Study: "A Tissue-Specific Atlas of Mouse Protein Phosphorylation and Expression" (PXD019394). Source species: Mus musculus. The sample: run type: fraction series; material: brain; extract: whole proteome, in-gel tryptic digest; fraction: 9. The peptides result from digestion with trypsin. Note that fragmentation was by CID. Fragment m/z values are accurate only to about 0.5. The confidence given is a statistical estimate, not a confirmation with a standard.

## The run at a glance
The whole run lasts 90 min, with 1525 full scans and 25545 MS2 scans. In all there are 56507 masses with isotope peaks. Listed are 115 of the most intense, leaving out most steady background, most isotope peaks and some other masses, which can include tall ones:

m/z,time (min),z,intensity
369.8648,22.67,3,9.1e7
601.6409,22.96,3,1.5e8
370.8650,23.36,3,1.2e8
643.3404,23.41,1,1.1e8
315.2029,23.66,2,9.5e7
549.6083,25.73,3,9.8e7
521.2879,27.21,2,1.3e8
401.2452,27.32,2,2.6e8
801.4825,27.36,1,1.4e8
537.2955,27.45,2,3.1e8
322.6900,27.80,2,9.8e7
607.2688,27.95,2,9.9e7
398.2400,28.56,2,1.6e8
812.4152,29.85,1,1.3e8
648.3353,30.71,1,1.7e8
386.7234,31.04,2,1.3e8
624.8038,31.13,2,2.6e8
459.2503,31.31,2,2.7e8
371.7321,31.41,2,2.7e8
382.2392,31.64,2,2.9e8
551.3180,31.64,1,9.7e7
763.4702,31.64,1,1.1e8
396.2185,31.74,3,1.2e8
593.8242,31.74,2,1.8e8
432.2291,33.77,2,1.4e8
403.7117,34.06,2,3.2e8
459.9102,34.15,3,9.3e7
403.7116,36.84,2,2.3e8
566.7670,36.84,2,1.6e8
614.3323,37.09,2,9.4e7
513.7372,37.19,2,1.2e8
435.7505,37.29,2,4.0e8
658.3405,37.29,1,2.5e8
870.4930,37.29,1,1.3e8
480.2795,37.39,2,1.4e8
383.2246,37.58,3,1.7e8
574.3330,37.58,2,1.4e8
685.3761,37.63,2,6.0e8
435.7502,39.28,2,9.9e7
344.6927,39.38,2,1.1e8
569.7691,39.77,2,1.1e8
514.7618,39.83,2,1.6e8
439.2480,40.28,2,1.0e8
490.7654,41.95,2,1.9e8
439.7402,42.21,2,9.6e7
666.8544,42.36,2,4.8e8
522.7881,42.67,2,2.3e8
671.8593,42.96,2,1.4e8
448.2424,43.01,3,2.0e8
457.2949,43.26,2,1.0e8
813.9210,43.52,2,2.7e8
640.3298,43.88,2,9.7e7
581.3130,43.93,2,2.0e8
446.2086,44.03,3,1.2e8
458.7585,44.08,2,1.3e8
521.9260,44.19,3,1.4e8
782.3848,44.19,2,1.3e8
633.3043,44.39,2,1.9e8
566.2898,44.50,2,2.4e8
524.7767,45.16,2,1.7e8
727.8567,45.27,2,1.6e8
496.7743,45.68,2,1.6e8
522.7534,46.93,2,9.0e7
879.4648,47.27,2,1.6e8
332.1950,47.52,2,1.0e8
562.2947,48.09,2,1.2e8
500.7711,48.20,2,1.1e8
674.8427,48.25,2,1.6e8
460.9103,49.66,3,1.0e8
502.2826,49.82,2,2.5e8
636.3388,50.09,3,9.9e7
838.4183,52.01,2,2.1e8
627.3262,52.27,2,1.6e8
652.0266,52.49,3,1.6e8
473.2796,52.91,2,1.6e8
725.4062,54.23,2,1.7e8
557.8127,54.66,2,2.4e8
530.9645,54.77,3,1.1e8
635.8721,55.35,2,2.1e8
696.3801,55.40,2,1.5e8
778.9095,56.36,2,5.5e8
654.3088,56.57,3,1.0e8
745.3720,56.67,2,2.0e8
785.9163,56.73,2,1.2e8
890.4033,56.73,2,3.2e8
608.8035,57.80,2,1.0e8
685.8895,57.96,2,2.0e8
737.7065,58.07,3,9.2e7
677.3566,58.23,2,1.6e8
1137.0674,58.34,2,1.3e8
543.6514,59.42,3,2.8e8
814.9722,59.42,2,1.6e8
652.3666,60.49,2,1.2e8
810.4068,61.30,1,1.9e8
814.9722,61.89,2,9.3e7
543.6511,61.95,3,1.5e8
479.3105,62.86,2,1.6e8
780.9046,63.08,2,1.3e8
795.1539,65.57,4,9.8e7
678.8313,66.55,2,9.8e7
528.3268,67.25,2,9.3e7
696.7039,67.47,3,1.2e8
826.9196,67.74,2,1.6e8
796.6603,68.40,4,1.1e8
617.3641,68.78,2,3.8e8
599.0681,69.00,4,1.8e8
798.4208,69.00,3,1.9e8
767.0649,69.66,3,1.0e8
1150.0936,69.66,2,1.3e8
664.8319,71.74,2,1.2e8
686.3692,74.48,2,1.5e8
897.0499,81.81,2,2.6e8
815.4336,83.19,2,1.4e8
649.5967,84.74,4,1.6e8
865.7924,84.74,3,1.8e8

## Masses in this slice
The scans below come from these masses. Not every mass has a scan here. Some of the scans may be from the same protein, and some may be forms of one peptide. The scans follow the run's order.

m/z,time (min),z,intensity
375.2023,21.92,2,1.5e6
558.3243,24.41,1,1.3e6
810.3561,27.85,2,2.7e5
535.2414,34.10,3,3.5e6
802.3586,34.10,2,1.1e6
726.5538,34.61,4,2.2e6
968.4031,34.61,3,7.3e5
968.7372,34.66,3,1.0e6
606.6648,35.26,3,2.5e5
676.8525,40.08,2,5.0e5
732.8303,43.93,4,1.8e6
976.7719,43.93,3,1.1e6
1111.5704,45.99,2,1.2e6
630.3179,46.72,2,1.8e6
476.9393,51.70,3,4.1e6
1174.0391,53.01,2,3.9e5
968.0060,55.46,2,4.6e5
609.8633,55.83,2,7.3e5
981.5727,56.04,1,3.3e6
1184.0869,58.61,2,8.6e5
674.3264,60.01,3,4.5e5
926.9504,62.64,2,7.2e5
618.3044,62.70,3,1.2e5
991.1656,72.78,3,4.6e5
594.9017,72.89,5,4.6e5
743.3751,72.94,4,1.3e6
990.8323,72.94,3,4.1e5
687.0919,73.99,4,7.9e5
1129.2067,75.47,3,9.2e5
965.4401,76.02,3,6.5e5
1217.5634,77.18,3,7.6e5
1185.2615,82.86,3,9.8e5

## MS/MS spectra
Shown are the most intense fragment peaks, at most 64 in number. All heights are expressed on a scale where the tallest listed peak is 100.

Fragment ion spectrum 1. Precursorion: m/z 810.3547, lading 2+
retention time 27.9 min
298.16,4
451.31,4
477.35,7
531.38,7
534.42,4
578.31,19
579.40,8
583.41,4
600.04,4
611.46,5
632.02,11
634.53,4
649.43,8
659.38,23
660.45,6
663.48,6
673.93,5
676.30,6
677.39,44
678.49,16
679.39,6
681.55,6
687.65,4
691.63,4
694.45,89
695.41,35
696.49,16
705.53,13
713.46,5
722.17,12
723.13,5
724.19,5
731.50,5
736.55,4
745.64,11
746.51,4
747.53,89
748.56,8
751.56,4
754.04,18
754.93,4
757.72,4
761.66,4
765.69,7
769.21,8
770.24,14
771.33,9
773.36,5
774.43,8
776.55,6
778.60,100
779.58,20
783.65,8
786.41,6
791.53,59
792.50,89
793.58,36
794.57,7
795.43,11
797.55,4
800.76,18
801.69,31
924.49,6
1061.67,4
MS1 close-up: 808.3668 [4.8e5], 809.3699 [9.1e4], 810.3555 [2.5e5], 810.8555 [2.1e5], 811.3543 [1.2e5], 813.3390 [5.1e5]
Fragment ions: 632.02 y12++ | 705.53 y13++ | 754.04 y14++ | 795.43 y8 | 801.69 parent-H2O++ | 924.49 y9
Candidate: IPFNSHEGGC(cam)GAAM(ox)R - 99%
Protein: ADP-ribosylhydrolase ARH1 (Adprh, P54923)

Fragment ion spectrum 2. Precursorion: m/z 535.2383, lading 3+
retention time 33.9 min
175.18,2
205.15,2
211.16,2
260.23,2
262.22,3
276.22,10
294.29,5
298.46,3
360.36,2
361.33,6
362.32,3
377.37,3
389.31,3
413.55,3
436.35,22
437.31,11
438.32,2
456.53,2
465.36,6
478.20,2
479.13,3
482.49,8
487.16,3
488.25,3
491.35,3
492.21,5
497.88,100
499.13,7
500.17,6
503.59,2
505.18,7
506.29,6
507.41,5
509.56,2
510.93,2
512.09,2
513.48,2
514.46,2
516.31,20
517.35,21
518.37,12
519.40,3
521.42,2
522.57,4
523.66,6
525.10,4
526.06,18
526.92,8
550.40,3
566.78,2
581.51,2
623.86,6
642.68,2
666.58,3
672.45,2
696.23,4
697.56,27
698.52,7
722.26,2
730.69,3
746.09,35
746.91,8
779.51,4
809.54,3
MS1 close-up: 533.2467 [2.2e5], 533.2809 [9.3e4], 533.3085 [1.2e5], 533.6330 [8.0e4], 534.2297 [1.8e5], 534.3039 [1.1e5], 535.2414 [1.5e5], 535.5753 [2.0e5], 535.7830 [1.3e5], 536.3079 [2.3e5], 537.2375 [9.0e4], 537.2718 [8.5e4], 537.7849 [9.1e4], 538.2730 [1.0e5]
Relative to scan 1, this peptide measures about 16.00 Da lighter. Moved by the same mass, divided by the ion's charge: that scan's y12++ to 623.86, y13++ to 697.56, y14++ to 746.09.
Fragment ions: 175.18 y1 | 211.16 b2 | 497.88 y14+++ | 505.18 y5 | 566.78 y11++ | 623.86 y12++ | 696.23 b6 | 697.56 y13++ | 722.26 y7 | 746.09 y14++
Candidate: IPFNSHEGGC(cam)GAAMR - 90%
Protein: ADP-ribosylhydrolase ARH1 (Adprh, P54923)

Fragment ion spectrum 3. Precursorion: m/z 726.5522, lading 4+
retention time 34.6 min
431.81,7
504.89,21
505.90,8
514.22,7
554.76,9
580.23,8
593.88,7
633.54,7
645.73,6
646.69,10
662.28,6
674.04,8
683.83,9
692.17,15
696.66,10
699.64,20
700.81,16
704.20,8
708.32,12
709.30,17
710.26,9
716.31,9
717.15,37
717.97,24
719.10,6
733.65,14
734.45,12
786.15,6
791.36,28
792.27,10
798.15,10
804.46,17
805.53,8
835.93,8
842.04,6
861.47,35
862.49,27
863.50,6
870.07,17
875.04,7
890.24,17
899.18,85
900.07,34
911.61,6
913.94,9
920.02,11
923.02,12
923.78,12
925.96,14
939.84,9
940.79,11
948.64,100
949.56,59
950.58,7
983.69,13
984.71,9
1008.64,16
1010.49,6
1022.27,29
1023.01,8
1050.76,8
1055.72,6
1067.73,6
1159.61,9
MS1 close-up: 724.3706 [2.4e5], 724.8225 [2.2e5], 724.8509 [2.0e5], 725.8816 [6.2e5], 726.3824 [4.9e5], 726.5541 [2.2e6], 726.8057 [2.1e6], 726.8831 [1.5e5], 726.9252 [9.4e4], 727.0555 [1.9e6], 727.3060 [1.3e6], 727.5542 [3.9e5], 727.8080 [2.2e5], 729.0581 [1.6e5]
Fragment ions: 504.89 y9++ | 514.22 b4 | 662.28 y12++ | 683.83 b11++ | 733.65 b12++ or y6 | 804.46 y7 | 805.53 y7 iso1 | 835.93 y22+++ | 861.47 y8 | 899.18 b15++ | 920.02 b24+++ | 923.02 y24+++ | 948.64 b16++ | 1008.64 y9 | 1022.27 b17++ | 1050.76 b18++ | 1067.73 y19++
Candidate: HC(cam)TDQQSENHEVDTDVFGASC(cam)TTHK - 99%
Protein: RAB7A-interacting MON1-CCZ1 complex subunit 1 (Rimoc1, Q8BR90)

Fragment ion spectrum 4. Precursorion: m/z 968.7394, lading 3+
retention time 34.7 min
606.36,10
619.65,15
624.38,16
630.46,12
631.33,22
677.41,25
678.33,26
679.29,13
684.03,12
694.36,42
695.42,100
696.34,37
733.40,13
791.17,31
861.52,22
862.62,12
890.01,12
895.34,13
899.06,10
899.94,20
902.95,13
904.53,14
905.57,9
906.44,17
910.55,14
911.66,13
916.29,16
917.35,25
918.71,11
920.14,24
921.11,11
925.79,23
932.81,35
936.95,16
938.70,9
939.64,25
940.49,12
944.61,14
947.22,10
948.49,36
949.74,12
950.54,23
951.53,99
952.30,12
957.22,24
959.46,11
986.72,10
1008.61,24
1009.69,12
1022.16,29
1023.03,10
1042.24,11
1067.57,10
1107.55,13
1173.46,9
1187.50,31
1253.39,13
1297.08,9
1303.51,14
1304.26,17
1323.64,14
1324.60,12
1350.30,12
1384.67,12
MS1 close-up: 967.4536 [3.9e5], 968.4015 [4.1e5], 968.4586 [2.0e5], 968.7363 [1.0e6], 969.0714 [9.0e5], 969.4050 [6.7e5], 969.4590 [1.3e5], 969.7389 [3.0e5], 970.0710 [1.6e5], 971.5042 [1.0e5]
Fragment ions: 684.03 b11++ | 733.40 y6 or b12++ | 791.17 b13++ | 861.52 y8 | 862.62 y8 iso1 | 899.06 b15++ | 948.49 b16++ | 959.46 y17++ | 1008.61 y9 | 1009.69 y9 iso1 | 1022.16 b17++ | 1067.57 y19++ | 1107.55 y10 | 1303.51 y23++ | 1323.64 y12 | 1324.60 y12 iso1
Candidate: HC(cam)TDQQSENHEVDTDVFGASC(cam)TTHK picked at isotope +1 - 90%
Protein: RAB7A-interacting MON1-CCZ1 complex subunit 1 (Rimoc1, Q8BR90)

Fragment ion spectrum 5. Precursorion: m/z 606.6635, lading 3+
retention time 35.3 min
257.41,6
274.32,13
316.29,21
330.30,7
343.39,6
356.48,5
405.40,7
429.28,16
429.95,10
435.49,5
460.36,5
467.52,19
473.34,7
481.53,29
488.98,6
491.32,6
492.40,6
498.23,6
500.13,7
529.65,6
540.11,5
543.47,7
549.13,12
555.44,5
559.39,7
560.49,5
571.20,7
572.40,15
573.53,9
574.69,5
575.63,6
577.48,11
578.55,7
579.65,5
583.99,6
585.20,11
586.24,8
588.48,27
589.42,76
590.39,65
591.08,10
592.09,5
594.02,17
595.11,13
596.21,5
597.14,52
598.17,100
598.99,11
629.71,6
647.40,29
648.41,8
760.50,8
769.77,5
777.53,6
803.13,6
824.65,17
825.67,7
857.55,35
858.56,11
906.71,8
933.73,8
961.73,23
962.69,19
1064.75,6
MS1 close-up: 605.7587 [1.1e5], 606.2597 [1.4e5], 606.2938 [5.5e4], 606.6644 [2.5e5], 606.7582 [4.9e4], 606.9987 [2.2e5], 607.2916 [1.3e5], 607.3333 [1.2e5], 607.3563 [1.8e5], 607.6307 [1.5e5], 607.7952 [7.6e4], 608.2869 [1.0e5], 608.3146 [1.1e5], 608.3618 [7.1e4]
Fragment ions: 429.28 y8++ | 473.34 y4 | 481.53 b8++ | 577.48 b10-H2O++ | 647.40 y6 | 648.41 y6 iso1 | 760.50 y7 | 824.65 b7 | 825.67 b7 iso1 | 857.55 y8 | 858.56 y8 iso1 | 961.73 b8
Candidate: MVQRPVIHPLSSPSNR - 90%
Protein: Cytosolic arginine sensor for mTORC1 subunit 2 (Castor2, Q8CAB8)

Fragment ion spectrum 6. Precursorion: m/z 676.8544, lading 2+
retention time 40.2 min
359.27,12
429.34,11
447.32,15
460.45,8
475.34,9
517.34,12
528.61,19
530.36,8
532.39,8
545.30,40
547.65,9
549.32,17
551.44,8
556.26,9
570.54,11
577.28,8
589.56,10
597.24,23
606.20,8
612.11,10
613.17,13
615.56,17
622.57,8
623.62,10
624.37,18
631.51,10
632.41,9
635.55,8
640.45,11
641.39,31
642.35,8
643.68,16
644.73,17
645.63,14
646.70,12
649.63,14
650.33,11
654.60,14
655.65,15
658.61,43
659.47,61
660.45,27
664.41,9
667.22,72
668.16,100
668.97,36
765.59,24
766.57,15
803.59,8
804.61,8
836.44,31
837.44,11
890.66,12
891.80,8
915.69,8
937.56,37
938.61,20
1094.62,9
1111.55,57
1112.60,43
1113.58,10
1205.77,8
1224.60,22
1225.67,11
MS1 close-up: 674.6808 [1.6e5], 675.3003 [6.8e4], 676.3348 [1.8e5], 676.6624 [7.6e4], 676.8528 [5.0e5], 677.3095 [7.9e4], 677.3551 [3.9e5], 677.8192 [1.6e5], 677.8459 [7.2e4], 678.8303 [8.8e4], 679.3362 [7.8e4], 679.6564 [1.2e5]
Fragment ions: 517.34 b4 | 532.39 y4-NH3 | 549.32 y4 | 556.26 y9++ | 668.16 parent-H2O++ | 836.44 y7 | 837.44 y7 iso1 | 937.56 y8 | 938.61 y8 iso1 | 1111.55 y9 | 1112.60 y9 iso1 | 1224.60 y10 | 1225.67 y10 iso1
Candidate: KIC(pam)TASENFLR - 90%
Protein: Neuronal membrane glycoprotein M6-a (Gpm6a, P35802)

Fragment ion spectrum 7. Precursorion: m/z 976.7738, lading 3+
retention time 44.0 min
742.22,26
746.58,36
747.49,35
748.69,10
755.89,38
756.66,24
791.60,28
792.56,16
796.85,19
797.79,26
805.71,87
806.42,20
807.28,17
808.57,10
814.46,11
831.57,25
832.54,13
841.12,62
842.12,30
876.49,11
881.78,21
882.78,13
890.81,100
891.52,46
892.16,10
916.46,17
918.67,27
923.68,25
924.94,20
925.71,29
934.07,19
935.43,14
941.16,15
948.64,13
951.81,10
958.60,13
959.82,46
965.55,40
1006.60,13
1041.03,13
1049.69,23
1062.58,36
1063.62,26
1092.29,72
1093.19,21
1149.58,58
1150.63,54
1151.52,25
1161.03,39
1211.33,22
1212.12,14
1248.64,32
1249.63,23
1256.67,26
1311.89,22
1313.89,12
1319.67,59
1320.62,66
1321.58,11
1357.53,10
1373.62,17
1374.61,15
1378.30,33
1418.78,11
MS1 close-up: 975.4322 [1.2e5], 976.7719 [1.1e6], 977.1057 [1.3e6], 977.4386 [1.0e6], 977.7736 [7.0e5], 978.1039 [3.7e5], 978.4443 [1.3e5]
Fragment ions: 755.89 b12++ | 805.71 b13++ | 814.46 y7-NH3 | 831.57 y7 | 832.54 y7 iso1 | 841.12 b14++ | 890.81 b15++ | 934.07 b16++ | 1049.69 b19++ | 1062.58 y10 | 1063.62 y10 iso1 | 1092.29 y20++ | 1149.58 y11 | 1161.03 y21++ | 1211.33 y22++ | 1248.64 y12 | 1249.63 y12 iso1 | 1256.67 b23++ | 1319.67 y13 | 1373.62 b11 | 1374.61 b11 iso1 | 1418.78 y14
Candidate: C(cam)FAETHPEC(cam)LQHVAVSSGSGQNDLER - 99%
Protein: GMP reductase 1 (Gmpr, Q9DCZ1)

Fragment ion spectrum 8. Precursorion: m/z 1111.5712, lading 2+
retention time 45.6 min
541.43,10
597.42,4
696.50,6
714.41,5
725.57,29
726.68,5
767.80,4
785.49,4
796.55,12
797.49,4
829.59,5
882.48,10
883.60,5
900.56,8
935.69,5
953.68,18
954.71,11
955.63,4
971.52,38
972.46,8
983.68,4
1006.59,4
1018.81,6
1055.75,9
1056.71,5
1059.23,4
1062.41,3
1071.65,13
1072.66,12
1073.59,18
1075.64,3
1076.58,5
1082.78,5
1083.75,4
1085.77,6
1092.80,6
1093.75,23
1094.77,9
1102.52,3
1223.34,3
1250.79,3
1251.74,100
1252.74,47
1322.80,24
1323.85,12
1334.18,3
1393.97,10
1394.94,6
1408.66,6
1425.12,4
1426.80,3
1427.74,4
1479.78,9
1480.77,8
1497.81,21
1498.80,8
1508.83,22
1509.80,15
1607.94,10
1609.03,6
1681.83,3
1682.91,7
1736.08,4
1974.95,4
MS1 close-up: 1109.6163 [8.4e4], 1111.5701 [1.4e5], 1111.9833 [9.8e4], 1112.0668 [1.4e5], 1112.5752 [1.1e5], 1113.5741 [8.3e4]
Fragment ions: 541.43 y5 | 597.42 b7-H2O | 696.50 b8-H2O | 714.41 b8 | 725.57 y7 | 726.68 y7 iso1 | 796.55 y8 | 797.49 y8 iso1 | 829.59 b9 | 882.48 b10-H2O | 900.56 b10 | 971.52 b11 | 972.46 b11 iso1 | 1018.81 y22++ | 1055.75 y11 | 1056.71 y11 iso1 | 1250.79 b14-H2O | 1251.74 y13 | 1252.74 y13 iso1 | 1322.80 y14 | 1323.85 y14 iso1 | 1393.97 y15 | 1394.94 y15 iso1 | 1408.66 b16-H2O | 1426.80 b16 | 1479.78 b17-H2O | 1497.81 b17 | 1498.80 b17 iso1 | 1508.83 y16 | 1509.80 y16 iso1 | 1607.94 y17 | 1609.03 y17 iso1 | 1681.83 b19 | 1736.08 y18 | 1974.95 b22
Candidate: DAAGTAQVDAAPVTSAAPSPPVTK - 99%
Protein: Tubulin-specific chaperone C (Tbcc, Q8VCN9)

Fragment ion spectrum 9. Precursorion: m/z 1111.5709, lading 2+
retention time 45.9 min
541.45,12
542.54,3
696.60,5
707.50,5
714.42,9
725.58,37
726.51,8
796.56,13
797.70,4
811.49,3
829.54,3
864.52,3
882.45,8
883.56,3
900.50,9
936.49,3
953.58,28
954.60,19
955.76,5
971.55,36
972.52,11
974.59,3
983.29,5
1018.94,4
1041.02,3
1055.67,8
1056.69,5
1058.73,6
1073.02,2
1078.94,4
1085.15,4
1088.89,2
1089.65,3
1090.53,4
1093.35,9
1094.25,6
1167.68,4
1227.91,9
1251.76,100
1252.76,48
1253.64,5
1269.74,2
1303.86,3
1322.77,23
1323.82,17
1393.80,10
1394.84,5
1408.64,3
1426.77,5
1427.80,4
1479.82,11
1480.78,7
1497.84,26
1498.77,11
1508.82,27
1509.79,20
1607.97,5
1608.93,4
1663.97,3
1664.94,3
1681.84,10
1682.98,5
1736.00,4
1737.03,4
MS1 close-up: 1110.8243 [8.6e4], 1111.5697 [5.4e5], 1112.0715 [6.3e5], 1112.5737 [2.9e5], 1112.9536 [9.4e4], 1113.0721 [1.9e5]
The same precursor as scan 8 and at about the same time. Recurring here: that scan's y8, y11, y13, y14, y15, y16, y17 and y18.
Fragment ions: 541.45 y5 | 542.54 y5 iso1 | 707.50 y7-H2O | 714.42 b8 | 725.58 y7 | 726.51 y7 iso1 | 796.56 y8 | 797.70 y8 iso1 | 811.49 b9-H2O | 829.54 b9 | 882.45 b10-H2O | 900.50 b10 | 953.58 b11-H2O | 971.55 b11 | 972.52 b11 iso1 | 983.29 y21++ | 1055.67 y11 | 1056.69 y11 iso1 | 1167.68 b13 | 1251.76 y13 | 1252.76 y13 iso1 | 1322.77 y14 | 1323.82 y14 iso1 | 1393.80 y15 | 1394.84 y15 iso1 | 1426.77 b16 | 1427.80 b16 iso1 | 1479.82 b17-H2O | 1497.84 b17 | 1498.77 b17 iso1 | 1508.82 y16 | 1509.79 y16 iso1 | 1607.97 y17 | 1608.93 y17 iso1 | 1663.97 b19-H2O | 1681.84 b19 | 1682.98 b19 iso1 | 1736.00 y18 | 1737.03 y18 iso1
Candidate: DAAGTAQVDAAPVTSAAPSPPVTK - 99%
Protein: Tubulin-specific chaperone C (Tbcc, Q8VCN9)

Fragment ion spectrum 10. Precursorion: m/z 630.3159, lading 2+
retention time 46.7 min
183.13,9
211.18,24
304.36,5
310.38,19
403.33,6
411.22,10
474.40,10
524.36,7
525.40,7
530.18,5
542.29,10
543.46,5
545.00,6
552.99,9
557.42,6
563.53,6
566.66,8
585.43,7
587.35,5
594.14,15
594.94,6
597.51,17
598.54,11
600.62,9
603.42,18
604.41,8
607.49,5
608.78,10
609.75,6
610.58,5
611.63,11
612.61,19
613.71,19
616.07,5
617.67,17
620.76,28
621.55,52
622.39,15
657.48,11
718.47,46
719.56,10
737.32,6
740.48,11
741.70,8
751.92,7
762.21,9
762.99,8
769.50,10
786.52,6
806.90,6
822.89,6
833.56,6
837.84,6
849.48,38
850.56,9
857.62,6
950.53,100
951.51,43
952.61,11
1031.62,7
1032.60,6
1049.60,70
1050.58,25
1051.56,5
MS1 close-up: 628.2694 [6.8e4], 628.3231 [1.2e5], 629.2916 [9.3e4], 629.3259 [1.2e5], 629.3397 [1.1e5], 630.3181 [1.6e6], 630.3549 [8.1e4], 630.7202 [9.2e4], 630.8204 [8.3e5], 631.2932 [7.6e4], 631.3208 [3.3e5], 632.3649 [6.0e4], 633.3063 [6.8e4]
Fragment ions: 183.13 a2 | 211.18 b2 | 304.36 y2 | 310.38 b3 | 403.33 y3 | 411.22 b4 | 474.40 y4 | 524.36 b5-H2O | 542.29 b5 | 585.43 y5-H2O | 603.42 y5 | 604.41 y5 iso1 | 621.55 parent-H2O++ | 657.48 b6 | 718.47 y6 | 719.56 y6 iso1 | 786.52 b7 | 849.48 y7 | 850.56 y7 iso1 | 857.62 b8 | 950.53 y8 | 951.51 y8 iso1 | 1031.62 y9-H2O | 1049.60 y9 | 1050.58 y9 iso1
Candidate: PLVTMDEAVER - 99%
Protein: Sterol-4-alpha-carboxylate 3-dehydrogenase, decarboxylating (Nsdhl, Q9R1J0)

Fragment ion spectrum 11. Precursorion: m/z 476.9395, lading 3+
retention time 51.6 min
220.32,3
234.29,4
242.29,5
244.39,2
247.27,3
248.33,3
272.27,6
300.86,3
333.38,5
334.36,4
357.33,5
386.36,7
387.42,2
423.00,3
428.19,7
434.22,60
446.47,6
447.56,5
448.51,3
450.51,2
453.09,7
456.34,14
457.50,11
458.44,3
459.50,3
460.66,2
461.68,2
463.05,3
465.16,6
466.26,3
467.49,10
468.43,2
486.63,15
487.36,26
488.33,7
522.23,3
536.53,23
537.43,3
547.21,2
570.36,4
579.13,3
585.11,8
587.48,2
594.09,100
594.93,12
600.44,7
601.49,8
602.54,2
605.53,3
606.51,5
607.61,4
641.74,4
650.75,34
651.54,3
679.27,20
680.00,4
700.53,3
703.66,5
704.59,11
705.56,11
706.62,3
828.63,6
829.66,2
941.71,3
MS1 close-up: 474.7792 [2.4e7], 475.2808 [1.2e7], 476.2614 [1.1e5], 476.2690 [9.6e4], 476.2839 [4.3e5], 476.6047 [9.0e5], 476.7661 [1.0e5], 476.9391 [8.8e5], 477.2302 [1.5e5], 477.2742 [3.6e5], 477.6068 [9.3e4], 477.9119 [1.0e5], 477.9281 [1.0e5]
Fragment ions: 242.29 b3 | 272.27 y2 | 357.33 b4 | 386.36 y3 | 387.42 y3 iso1 | 434.22 y11+++ | 456.34 b5 | 486.63 y8++ | 487.36 y4 | 488.33 y4 iso1 | 536.53 y9++ | 594.09 y10++ | 600.44 y5 | 650.75 y11++ | 679.27 y12++ | 828.63 b8 | 829.66 b8 iso1 | 941.71 b9
Candidate: AGLDVKPFITNPR picked at isotope +1 - 90%; alternatively RSLEDLDLVIAGK - 5%
Protein: Aspartoacylase (Aspa, Q8R3P0)

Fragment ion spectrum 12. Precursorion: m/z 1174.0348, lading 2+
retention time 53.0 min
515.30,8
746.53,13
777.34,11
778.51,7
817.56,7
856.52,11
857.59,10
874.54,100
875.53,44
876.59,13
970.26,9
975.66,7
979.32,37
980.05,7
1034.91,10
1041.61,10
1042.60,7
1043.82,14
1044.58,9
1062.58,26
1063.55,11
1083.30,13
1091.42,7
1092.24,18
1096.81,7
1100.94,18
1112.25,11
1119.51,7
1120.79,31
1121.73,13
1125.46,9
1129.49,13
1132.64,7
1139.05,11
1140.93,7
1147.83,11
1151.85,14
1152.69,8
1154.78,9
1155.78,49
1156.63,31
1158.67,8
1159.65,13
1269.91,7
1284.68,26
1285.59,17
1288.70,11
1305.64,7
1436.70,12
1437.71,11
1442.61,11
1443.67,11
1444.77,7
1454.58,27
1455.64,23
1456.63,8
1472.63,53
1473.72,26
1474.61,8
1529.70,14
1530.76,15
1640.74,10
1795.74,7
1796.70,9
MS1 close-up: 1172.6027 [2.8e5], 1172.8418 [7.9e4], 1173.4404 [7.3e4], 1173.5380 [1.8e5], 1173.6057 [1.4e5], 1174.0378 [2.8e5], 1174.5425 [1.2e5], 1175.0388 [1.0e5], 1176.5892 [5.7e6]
Fragment ions: 777.34 y6 | 778.51 y6 iso1 | 817.56 b6 | 856.52 y7-H2O | 874.54 y7 | 875.53 y7 iso1 | 975.66 y8 | 979.32 y16++ | 1041.61 b8 | 1042.60 b8 iso1 | 1043.82 y17++ | 1062.58 y9 | 1063.55 y9 iso1 | 1092.24 y18++ | 1159.65 y10-H2O | 1284.68 b10 | 1285.59 b10 iso1 | 1288.70 y11-NH3 | 1305.64 y11 | 1442.61 y12 | 1443.67 y12 iso1 | 1472.63 b12 | 1473.72 b12 iso1 | 1529.70 y13 | 1530.76 y13 iso1 | 1640.74 y14-NH3 | 1795.74 b15 | 1796.70 b15 iso1
Candidate: YPEWLQSHQDSTPPEQFEK picked at isotope +1 - 90%; alternatively YPEWLQ(deam)SHQDSTPPEQFEK - 10%
Protein: Peroxisomal biogenesis factor 19 (Pex19, Q8VCI5)

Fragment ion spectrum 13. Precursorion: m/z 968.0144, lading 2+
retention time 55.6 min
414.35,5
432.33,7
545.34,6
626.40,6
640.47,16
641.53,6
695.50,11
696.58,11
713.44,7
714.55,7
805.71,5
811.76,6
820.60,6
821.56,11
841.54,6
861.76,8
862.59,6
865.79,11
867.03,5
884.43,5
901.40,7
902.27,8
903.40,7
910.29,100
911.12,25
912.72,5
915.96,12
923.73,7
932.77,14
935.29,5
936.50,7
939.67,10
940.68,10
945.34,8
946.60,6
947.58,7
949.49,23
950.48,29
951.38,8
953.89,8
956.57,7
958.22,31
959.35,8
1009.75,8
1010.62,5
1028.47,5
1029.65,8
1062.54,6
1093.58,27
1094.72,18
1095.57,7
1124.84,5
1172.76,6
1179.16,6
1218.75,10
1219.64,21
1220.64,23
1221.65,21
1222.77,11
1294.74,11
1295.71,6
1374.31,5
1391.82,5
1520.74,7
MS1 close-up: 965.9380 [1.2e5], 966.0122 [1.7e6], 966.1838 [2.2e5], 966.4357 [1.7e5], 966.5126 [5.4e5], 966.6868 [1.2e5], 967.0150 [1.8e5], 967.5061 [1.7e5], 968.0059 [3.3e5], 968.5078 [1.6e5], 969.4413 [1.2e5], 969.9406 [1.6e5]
Fragment ions: 414.35 y4 | 626.40 b5 | 640.47 y6 | 641.53 y6 iso1 | 695.50 b6-H2O | 696.58 b13++ or b6-NH3 | 713.44 b6 | 841.54 b7 | 861.76 y16++ | 910.29 y17++ | 939.67 y9 | 958.22 parent-H2O++ | 1093.58 y11 | 1094.72 y11 iso1 | 1294.74 b12 | 1295.71 b12 iso1 | 1391.82 b13 | 1520.74 b14
Candidate: DPLNWSKPGEAVPEGPLK picked at isotope +1 - 90%
Protein: Elongator complex protein 5 (Elp5, Q99L85)

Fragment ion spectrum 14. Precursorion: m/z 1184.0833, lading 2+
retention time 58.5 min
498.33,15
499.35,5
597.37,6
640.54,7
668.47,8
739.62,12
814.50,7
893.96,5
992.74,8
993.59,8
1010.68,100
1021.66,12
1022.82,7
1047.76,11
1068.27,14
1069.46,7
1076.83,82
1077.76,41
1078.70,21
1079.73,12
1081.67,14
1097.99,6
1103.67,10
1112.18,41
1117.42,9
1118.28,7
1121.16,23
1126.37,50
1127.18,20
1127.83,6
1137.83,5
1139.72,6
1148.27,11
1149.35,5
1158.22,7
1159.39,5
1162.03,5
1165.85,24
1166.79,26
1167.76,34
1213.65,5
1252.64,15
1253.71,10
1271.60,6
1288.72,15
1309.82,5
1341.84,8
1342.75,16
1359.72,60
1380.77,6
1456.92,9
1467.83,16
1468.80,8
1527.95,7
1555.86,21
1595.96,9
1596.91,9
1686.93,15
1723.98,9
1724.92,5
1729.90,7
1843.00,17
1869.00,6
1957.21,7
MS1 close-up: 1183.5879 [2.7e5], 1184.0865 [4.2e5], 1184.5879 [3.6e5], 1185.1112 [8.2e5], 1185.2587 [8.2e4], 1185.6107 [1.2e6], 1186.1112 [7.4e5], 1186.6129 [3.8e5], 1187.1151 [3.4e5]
Fragment ions: 498.33 y3 | 499.35 y3 iso1 | 597.37 y4 | 668.47 y5 | 739.62 y6 | 992.74 y18++ | 1021.66 y9 | 1022.82 y9 iso1 | 1076.83 y20++ | 1078.70 y10 | 1079.73 y10 iso1 | 1117.42 y21-H2O++ | 1126.37 y21++ | 1165.85 y11 | 1252.64 y12 | 1253.71 y12 iso1 | 1271.60 b12-NH3 | 1288.72 b12 | 1380.77 y13 | 1467.83 y14 | 1468.80 y14 iso1 | 1595.96 y15 | 1596.91 y15 iso1 | 1723.98 y16 | 1724.92 y16 iso1 | 1869.00 b19
Candidate: DVPAFLQQSQSSGPGQAAVWHR picked at isotope +1 - 90%
Protein: 26S proteasome non-ATPase regulatory subunit 13 (Psmd13, Q9WVJ2)

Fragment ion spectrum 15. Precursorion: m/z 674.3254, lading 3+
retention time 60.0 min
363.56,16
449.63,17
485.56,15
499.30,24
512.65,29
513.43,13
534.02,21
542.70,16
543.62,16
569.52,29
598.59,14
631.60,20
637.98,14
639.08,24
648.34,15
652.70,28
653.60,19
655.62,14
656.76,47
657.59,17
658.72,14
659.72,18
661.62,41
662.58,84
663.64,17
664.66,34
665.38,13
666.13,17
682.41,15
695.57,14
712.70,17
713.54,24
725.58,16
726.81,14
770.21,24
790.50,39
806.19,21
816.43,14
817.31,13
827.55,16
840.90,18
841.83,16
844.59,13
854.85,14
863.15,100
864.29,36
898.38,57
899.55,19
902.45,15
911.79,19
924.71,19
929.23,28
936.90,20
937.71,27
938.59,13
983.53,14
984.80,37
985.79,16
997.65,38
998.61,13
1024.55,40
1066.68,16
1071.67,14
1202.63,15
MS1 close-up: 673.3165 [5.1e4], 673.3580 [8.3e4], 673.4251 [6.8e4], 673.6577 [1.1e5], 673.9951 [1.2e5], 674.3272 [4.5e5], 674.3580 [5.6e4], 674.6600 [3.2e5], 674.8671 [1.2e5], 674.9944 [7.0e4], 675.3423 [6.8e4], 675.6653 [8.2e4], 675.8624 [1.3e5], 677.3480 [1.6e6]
Fragment ions: 499.30 b9++ | 598.59 b5 | 655.62 y12++ | 662.58 y6 | 663.64 y6 iso1 | 712.70 y13++ | 790.50 y7 | 898.38 b8 | 899.55 b8 iso1 | 902.45 b16++ | 929.23 b17-H2O++ | 937.71 y8 | 938.59 y8 iso1 | 997.65 b9 | 998.61 b9 iso1 | 1024.55 y9
Candidate: C(cam)PVQLNEGVSFQDLDTAK - 99%
Protein: RAB7A-interacting MON1-CCZ1 complex subunit 1 (Rimoc1, Q8BR90)

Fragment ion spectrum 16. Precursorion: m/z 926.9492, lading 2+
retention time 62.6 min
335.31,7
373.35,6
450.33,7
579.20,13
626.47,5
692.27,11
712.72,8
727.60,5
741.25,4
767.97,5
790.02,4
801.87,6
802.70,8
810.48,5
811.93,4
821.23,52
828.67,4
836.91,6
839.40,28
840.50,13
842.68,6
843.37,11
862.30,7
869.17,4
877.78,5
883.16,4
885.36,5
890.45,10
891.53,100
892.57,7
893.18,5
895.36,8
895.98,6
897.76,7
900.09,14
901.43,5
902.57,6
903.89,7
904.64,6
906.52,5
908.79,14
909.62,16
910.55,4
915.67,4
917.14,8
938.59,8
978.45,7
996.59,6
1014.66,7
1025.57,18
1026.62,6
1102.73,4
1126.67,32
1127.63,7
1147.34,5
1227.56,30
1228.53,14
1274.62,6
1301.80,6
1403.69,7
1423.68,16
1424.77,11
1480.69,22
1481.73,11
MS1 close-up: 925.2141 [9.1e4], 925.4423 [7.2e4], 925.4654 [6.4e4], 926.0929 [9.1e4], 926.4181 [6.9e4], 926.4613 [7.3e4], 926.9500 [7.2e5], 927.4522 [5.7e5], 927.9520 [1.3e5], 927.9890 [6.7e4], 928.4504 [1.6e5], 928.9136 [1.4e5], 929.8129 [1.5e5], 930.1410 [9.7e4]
Fragment ions: 335.31 y2 | 373.35 b3 | 450.33 y3 | 579.20 y4 | 626.47 b6 | 692.27 y5 | 810.48 b8-H2O | 821.23 y14++ | 839.40 y6 | 840.50 y6 iso1 | 938.59 y7 | 996.59 b10-H2O | 1014.66 b10 | 1025.57 y8 | 1026.62 y8 iso1 | 1126.67 y9 | 1127.63 y9 iso1 | 1227.56 y10 | 1228.53 y10 iso1 | 1274.62 b12 | 1403.69 b13 | 1423.68 y12 | 1424.77 y12 iso1 | 1480.69 y13 | 1481.73 y13 iso1
Candidate: VLC(cam)GPVTTSVFLEDC(cam)R - 99%
Protein: Tubulin-specific chaperone C (Tbcc, Q8VCN9)

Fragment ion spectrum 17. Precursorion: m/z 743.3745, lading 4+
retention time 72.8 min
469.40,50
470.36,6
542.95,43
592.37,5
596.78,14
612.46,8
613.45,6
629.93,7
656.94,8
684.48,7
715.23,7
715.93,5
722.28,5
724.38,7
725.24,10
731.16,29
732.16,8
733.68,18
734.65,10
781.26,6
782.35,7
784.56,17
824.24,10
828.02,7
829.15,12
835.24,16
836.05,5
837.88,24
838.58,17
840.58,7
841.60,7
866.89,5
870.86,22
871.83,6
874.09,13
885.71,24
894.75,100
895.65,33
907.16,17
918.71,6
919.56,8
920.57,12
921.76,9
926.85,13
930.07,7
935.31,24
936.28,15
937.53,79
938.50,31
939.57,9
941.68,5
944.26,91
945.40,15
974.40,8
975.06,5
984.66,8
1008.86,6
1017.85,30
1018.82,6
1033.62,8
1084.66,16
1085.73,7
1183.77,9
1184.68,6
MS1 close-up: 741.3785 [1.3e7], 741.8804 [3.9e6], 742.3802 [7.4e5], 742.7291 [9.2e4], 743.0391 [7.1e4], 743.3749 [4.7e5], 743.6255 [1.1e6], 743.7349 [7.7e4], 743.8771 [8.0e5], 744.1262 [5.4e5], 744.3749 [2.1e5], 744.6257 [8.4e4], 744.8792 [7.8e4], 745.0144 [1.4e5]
Fragment ions: 469.40 y8++ | 542.95 y9++ | 592.37 y10++ | 596.78 b16+++ | 612.46 b5 | 784.56 y14++ | 829.15 b15-H2O++ | 837.88 b15++ | 874.09 y23+++ | 885.71 b16-H2O++ | 894.75 b16++ | 907.16 y24+++ | 919.56 y8-H2O | 937.53 y8 | 938.50 y8 iso1 | 944.26 b17++ | 974.40 y18++ | 1017.85 b18++ | 1084.66 y9 | 1085.73 y9 iso1 | 1183.77 y10 | 1184.68 y10 iso1
Candidate: DHVFIYFTDHGATGILVFPNDDLHVK - 99%
Protein: Legumain (Lgmn, O89017)

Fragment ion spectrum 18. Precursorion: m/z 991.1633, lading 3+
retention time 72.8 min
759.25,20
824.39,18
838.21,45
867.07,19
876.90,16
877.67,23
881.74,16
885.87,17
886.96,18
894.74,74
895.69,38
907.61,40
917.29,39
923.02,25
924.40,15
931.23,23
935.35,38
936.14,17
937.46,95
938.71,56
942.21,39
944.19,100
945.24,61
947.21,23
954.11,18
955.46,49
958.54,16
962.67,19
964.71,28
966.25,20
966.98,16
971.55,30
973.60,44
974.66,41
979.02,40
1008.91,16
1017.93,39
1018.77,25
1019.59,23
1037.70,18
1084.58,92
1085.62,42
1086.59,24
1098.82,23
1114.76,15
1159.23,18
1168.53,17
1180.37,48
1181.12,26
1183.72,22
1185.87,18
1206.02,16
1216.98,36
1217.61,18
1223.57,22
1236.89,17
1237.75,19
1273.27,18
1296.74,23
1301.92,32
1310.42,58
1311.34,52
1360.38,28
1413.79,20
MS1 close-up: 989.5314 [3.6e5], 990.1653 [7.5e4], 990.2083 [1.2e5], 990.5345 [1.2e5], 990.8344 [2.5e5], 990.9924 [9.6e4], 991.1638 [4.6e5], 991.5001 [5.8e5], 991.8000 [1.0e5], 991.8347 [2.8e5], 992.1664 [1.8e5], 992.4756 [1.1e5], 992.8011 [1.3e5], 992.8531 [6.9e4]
Fragment ions: 838.21 b15++ | 894.74 b16++ | 917.29 y17++ | 937.46 y8 | 944.19 b17++ | 1017.93 b18++ | 1084.58 y9 | 1085.62 y9 iso1 | 1098.82 y20++ | 1180.37 y21++ or b21++ | 1183.72 y10 | 1236.89 y22++ | 1296.74 y11 | 1310.42 y23++
Candidate: DHVFIYFTDHGATGILVFPNDDLHVK picked at isotope +1 - 45%
Protein: Legumain (Lgmn, O89017), if the peptide is right

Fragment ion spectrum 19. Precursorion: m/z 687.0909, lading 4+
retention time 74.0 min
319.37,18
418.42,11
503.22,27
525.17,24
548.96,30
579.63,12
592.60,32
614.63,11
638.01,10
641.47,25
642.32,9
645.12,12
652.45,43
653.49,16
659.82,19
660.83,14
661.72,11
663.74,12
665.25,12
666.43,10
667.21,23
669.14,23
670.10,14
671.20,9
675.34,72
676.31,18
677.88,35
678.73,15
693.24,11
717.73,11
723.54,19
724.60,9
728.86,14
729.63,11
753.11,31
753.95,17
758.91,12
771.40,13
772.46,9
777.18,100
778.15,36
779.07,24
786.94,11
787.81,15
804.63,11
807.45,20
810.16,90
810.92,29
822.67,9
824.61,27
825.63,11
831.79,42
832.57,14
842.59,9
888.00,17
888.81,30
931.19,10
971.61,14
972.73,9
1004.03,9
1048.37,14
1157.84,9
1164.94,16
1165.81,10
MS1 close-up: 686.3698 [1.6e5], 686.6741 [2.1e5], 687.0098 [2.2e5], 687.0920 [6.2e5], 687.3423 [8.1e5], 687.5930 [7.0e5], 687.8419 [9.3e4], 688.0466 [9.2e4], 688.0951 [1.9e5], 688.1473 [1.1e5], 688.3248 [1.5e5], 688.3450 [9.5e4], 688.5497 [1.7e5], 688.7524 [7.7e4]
Fragment ions: 319.37 y3 | 418.42 y4 | 592.60 b17+++ | 652.45 y6 | 653.49 y6 iso1 | 675.34 b19+++ | 723.54 y7 | 724.60 y7 iso1 | 777.18 b22+++ or y16-H2O++ | 810.16 b23+++ | 824.61 y8 | 825.63 y8 iso1 | 831.79 b16++ | 842.59 b7 or y17++ | 888.00 b17++ | 971.61 y9 | 972.73 y9 iso1 | 1164.94 b22++
Candidate: MTHHHPTGYLGSLASALFTAYAVN(deam)GK - 80%
Protein: ADP-ribosylhydrolase ARH1 (Adprh, P54923), if the peptide is right

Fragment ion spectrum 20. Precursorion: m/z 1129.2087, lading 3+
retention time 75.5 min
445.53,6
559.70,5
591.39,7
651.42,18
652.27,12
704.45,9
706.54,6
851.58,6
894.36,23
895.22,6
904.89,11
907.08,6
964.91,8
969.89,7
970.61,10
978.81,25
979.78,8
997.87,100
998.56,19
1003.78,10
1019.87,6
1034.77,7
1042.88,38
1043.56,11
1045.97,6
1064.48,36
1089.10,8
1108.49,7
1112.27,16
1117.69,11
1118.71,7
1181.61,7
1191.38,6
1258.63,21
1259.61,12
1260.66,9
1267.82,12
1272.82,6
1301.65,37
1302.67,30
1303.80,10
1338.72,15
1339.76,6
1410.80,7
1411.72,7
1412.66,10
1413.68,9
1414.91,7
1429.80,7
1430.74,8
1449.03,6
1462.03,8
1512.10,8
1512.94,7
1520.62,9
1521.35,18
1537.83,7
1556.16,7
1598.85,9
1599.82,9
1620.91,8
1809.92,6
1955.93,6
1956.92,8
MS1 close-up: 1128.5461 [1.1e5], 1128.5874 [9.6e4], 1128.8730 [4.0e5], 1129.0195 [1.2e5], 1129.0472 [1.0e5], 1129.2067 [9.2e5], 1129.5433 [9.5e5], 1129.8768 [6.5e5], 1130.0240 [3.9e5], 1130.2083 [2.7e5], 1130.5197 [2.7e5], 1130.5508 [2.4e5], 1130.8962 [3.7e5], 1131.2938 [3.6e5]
Fragment ions: 445.53 y4 | 651.42 y12++ | 704.45 a6 | 851.58 b7-H2O | 894.36 y16++ | 978.81 b16++ | 998.56 b8 | 1042.88 y27+++ or b17++ | 1064.48 y19++ | 1117.69 y10 | 1118.71 y10 iso1 | 1258.63 b10 | 1259.61 b10 iso1 | 1301.65 y12 | 1302.67 y12 iso1 | 1412.66 y13-NH3 | 1413.68 y13-NH3 iso1 | 1429.80 y13 | 1520.62 b26++ | 1556.16 b27++ | 1809.92 b15 | 1956.92 b16
Candidate: FILDGWHEMEPEN(deam)PLFQPSPSM(ox)NNLVAQK - 35%; alternatively FILDGWHEMEPENPLFQ(deam)PSPSM(ox)NNLVAQK - 25%; alternatively FILDGWHEMEPENPLFQPSPSM(ox)NN(deam)LVAQK - 10%; alternatively FILDGWHEMEPENPLFQPSPSM(ox)NNLVAQK picked at isotope +1 - 10%
Protein: Hydroxyacyl-coenzyme A dehydrogenase, mitochondrial (Hadh, Q61425), if the peptide is right

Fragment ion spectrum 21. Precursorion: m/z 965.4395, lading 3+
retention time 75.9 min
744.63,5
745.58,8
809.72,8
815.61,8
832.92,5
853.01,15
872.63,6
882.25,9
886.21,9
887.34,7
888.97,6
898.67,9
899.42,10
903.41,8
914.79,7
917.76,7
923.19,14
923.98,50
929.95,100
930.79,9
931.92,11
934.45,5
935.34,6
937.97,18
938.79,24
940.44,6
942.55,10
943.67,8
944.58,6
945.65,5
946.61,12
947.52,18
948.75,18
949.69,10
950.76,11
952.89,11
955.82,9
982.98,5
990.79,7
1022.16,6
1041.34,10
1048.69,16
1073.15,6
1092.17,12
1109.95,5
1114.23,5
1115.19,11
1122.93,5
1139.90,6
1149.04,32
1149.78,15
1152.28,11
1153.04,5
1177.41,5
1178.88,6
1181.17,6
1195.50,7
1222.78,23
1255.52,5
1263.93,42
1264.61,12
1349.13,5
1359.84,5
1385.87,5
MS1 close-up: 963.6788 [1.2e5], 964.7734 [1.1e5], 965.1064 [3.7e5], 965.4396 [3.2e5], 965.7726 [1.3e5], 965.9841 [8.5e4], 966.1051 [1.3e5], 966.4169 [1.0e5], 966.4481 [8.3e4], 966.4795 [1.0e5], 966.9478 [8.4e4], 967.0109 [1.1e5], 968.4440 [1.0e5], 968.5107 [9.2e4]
Fragment ions: -
Candidate: none found

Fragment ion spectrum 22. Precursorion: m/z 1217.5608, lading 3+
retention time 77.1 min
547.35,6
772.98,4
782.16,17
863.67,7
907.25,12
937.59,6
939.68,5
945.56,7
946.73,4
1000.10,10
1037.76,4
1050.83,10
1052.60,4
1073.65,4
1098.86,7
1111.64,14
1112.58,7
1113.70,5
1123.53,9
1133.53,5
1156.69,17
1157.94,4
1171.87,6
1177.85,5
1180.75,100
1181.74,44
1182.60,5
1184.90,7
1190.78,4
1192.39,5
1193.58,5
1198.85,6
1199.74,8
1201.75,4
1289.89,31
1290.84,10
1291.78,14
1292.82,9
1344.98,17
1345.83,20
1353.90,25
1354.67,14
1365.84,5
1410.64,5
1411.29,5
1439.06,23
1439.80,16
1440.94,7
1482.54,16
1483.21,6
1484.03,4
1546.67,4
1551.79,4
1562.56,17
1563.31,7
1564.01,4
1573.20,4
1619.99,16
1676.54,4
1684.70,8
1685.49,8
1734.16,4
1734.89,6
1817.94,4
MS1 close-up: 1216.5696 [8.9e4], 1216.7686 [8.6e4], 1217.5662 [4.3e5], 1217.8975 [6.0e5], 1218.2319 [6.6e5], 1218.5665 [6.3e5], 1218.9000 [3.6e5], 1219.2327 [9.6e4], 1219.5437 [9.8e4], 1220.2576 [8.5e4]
Fragment ions: 547.35 y5 | 782.16 y14++ | 863.67 y15++ | 907.25 y16++ | 937.59 y8 | 945.56 b9 | 946.73 b9 iso1 | 1000.10 y17++ | 1050.83 y18++ | 1052.60 y9 | 1073.65 b10 | 1156.69 y30+++ | 1180.75 y10 or y20++ | 1289.89 y22++ | 1291.78 b12 | 1292.82 b12 iso1 | 1344.98 y23-H2O++ | 1353.90 y23++ | 1410.64 y24++ | 1439.06 y25++ | 1482.54 y26++ | 1551.79 b14 | 1562.56 y27++ | 1619.99 y28++ | 1684.70 y29++ | 1734.16 y30++
Candidate: AIVEDC(cam)SGIQFAPYTWSYPGIDKDFQDSGLDR - 99%
Protein: Tubulin-specific chaperone C (Tbcc, Q8VCN9)

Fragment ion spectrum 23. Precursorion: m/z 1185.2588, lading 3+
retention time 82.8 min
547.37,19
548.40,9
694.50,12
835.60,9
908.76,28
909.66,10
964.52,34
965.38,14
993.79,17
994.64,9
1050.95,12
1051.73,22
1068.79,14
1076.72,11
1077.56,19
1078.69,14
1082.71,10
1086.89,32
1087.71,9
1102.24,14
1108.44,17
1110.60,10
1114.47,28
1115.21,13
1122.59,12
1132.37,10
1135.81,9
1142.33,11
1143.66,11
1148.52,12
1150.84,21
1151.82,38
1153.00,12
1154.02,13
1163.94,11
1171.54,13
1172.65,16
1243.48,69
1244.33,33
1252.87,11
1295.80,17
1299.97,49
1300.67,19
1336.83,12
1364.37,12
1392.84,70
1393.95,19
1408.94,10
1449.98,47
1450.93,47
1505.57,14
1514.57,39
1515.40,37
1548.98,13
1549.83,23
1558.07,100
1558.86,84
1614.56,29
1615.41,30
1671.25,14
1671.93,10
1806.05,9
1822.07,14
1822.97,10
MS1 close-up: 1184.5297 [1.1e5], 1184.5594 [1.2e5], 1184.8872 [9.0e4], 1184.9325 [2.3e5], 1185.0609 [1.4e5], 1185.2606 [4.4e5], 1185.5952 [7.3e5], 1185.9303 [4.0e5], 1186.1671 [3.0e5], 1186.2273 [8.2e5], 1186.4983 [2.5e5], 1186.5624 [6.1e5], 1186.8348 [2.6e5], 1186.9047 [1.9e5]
Fragment ions: 964.52 y8 | 993.79 y17++ | 1051.73 y18++ | 1077.56 y9 | 1078.69 y9 iso1 | 1086.89 y19++ | 1151.82 y20++ | 1172.65 y10-H2O | 1243.48 y22++ | 1252.87 b12 | 1295.80 b24++ | 1299.97 y23++ | 1364.37 y24++ | 1392.84 y25++ | 1449.98 y26++ | 1514.57 y27++ | 1549.83 b15-H2O or y28-NH3++ | 1558.07 y28++ | 1671.25 y30++
Candidate: VLLLSEDGQILAEADGLSTN(deam)HWLIGTDQC(cam)VER - 95%
Protein: N-acetyl-D-glucosamine kinase (Nagk, Q9QZ08)

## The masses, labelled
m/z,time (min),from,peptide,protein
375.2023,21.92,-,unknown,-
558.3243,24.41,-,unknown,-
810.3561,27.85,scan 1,IPFNSHEGGC(cam)GAAM(ox)R,Adprh
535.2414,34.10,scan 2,IPFNSHEGGC(cam)GAAMR,Adprh
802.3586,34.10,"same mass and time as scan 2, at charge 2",IPFNSHEGGC(cam)GAAMR,Adprh
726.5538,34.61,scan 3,HC(cam)TDQQSENHEVDTDVFGASC(cam)TTHK,Rimoc1
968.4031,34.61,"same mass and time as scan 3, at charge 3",HC(cam)TDQQSENHEVDTDVFGASC(cam)TTHK,Rimoc1
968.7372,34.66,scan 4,HC(cam)TDQQSENHEVDTDVFGASC(cam)TTHK picked at isotope +1,Rimoc1
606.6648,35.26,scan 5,MVQRPVIHPLSSPSNR,Castor2
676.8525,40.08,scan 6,KIC(pam)TASENFLR,Gpm6a
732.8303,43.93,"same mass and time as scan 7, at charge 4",C(cam)FAETHPEC(cam)LQHVAVSSGSGQNDLER,Gmpr
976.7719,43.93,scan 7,C(cam)FAETHPEC(cam)LQHVAVSSGSGQNDLER,Gmpr
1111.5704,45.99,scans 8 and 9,DAAGTAQVDAAPVTSAAPSPPVTK,Tbcc
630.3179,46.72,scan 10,PLVTMDEAVER,Nsdhl
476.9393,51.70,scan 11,AGLDVKPFITNPR picked at isotope +1,Aspa
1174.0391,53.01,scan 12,YPEWLQSHQDSTPPEQFEK picked at isotope +1,Pex19
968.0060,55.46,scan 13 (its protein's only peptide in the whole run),DPLNWSKPGEAVPEGPLK picked at isotope +1,Elp5 (rests on one peptide)
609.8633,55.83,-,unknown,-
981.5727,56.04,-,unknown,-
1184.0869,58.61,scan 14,DVPAFLQQSQSSGPGQAAVWHR picked at isotope +1,Psmd13
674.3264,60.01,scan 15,C(cam)PVQLNEGVSFQDLDTAK,Rimoc1
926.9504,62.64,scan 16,VLC(cam)GPVTTSVFLEDC(cam)R,Tbcc
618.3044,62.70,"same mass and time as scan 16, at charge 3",VLC(cam)GPVTTSVFLEDC(cam)R,Tbcc
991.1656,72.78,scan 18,DHVFIYFTDHGATGILVFPNDDLHVK picked at isotope +1 (only a guess),"Lgmn, if the peptide is right"
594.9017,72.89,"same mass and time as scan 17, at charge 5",DHVFIYFTDHGATGILVFPNDDLHVK,Lgmn
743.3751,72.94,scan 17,DHVFIYFTDHGATGILVFPNDDLHVK,Lgmn
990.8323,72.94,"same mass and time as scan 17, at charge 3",DHVFIYFTDHGATGILVFPNDDLHVK,Lgmn
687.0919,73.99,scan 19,MTHHHPTGYLGSLASALFTAYAVN(deam)GK (uncertain),"Adprh, if the peptide is right"
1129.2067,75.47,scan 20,FILDGWHEMEPEN(deam)PLFQPSPSM(ox)NNLVAQK (only a guess),"Hadh, if the peptide is right"
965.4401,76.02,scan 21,unknown,-
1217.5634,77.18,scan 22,AIVEDC(cam)SGIQFAPYTWSYPGIDKDFQDSGLDR,Tbcc
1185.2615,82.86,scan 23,VLLLSEDGQILAEADGLSTN(deam)HWLIGTDQC(cam)VER,Nagk

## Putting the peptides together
- Scans 3, 4 and 15: 2 peptides of RAB7A-interacting MON1-CCZ1 complex subunit 1 (Rimoc1, Q8BR90). These scans cover residues 179-196 and 224-248 of its 294 residues.
- Scans 8, 9, 16 and 22: 3 peptides of Tubulin-specific chaperone C (Tbcc, Q8VCN9). These scans cover residues 144-167, 230-245 and 274-305 of its 341 residues.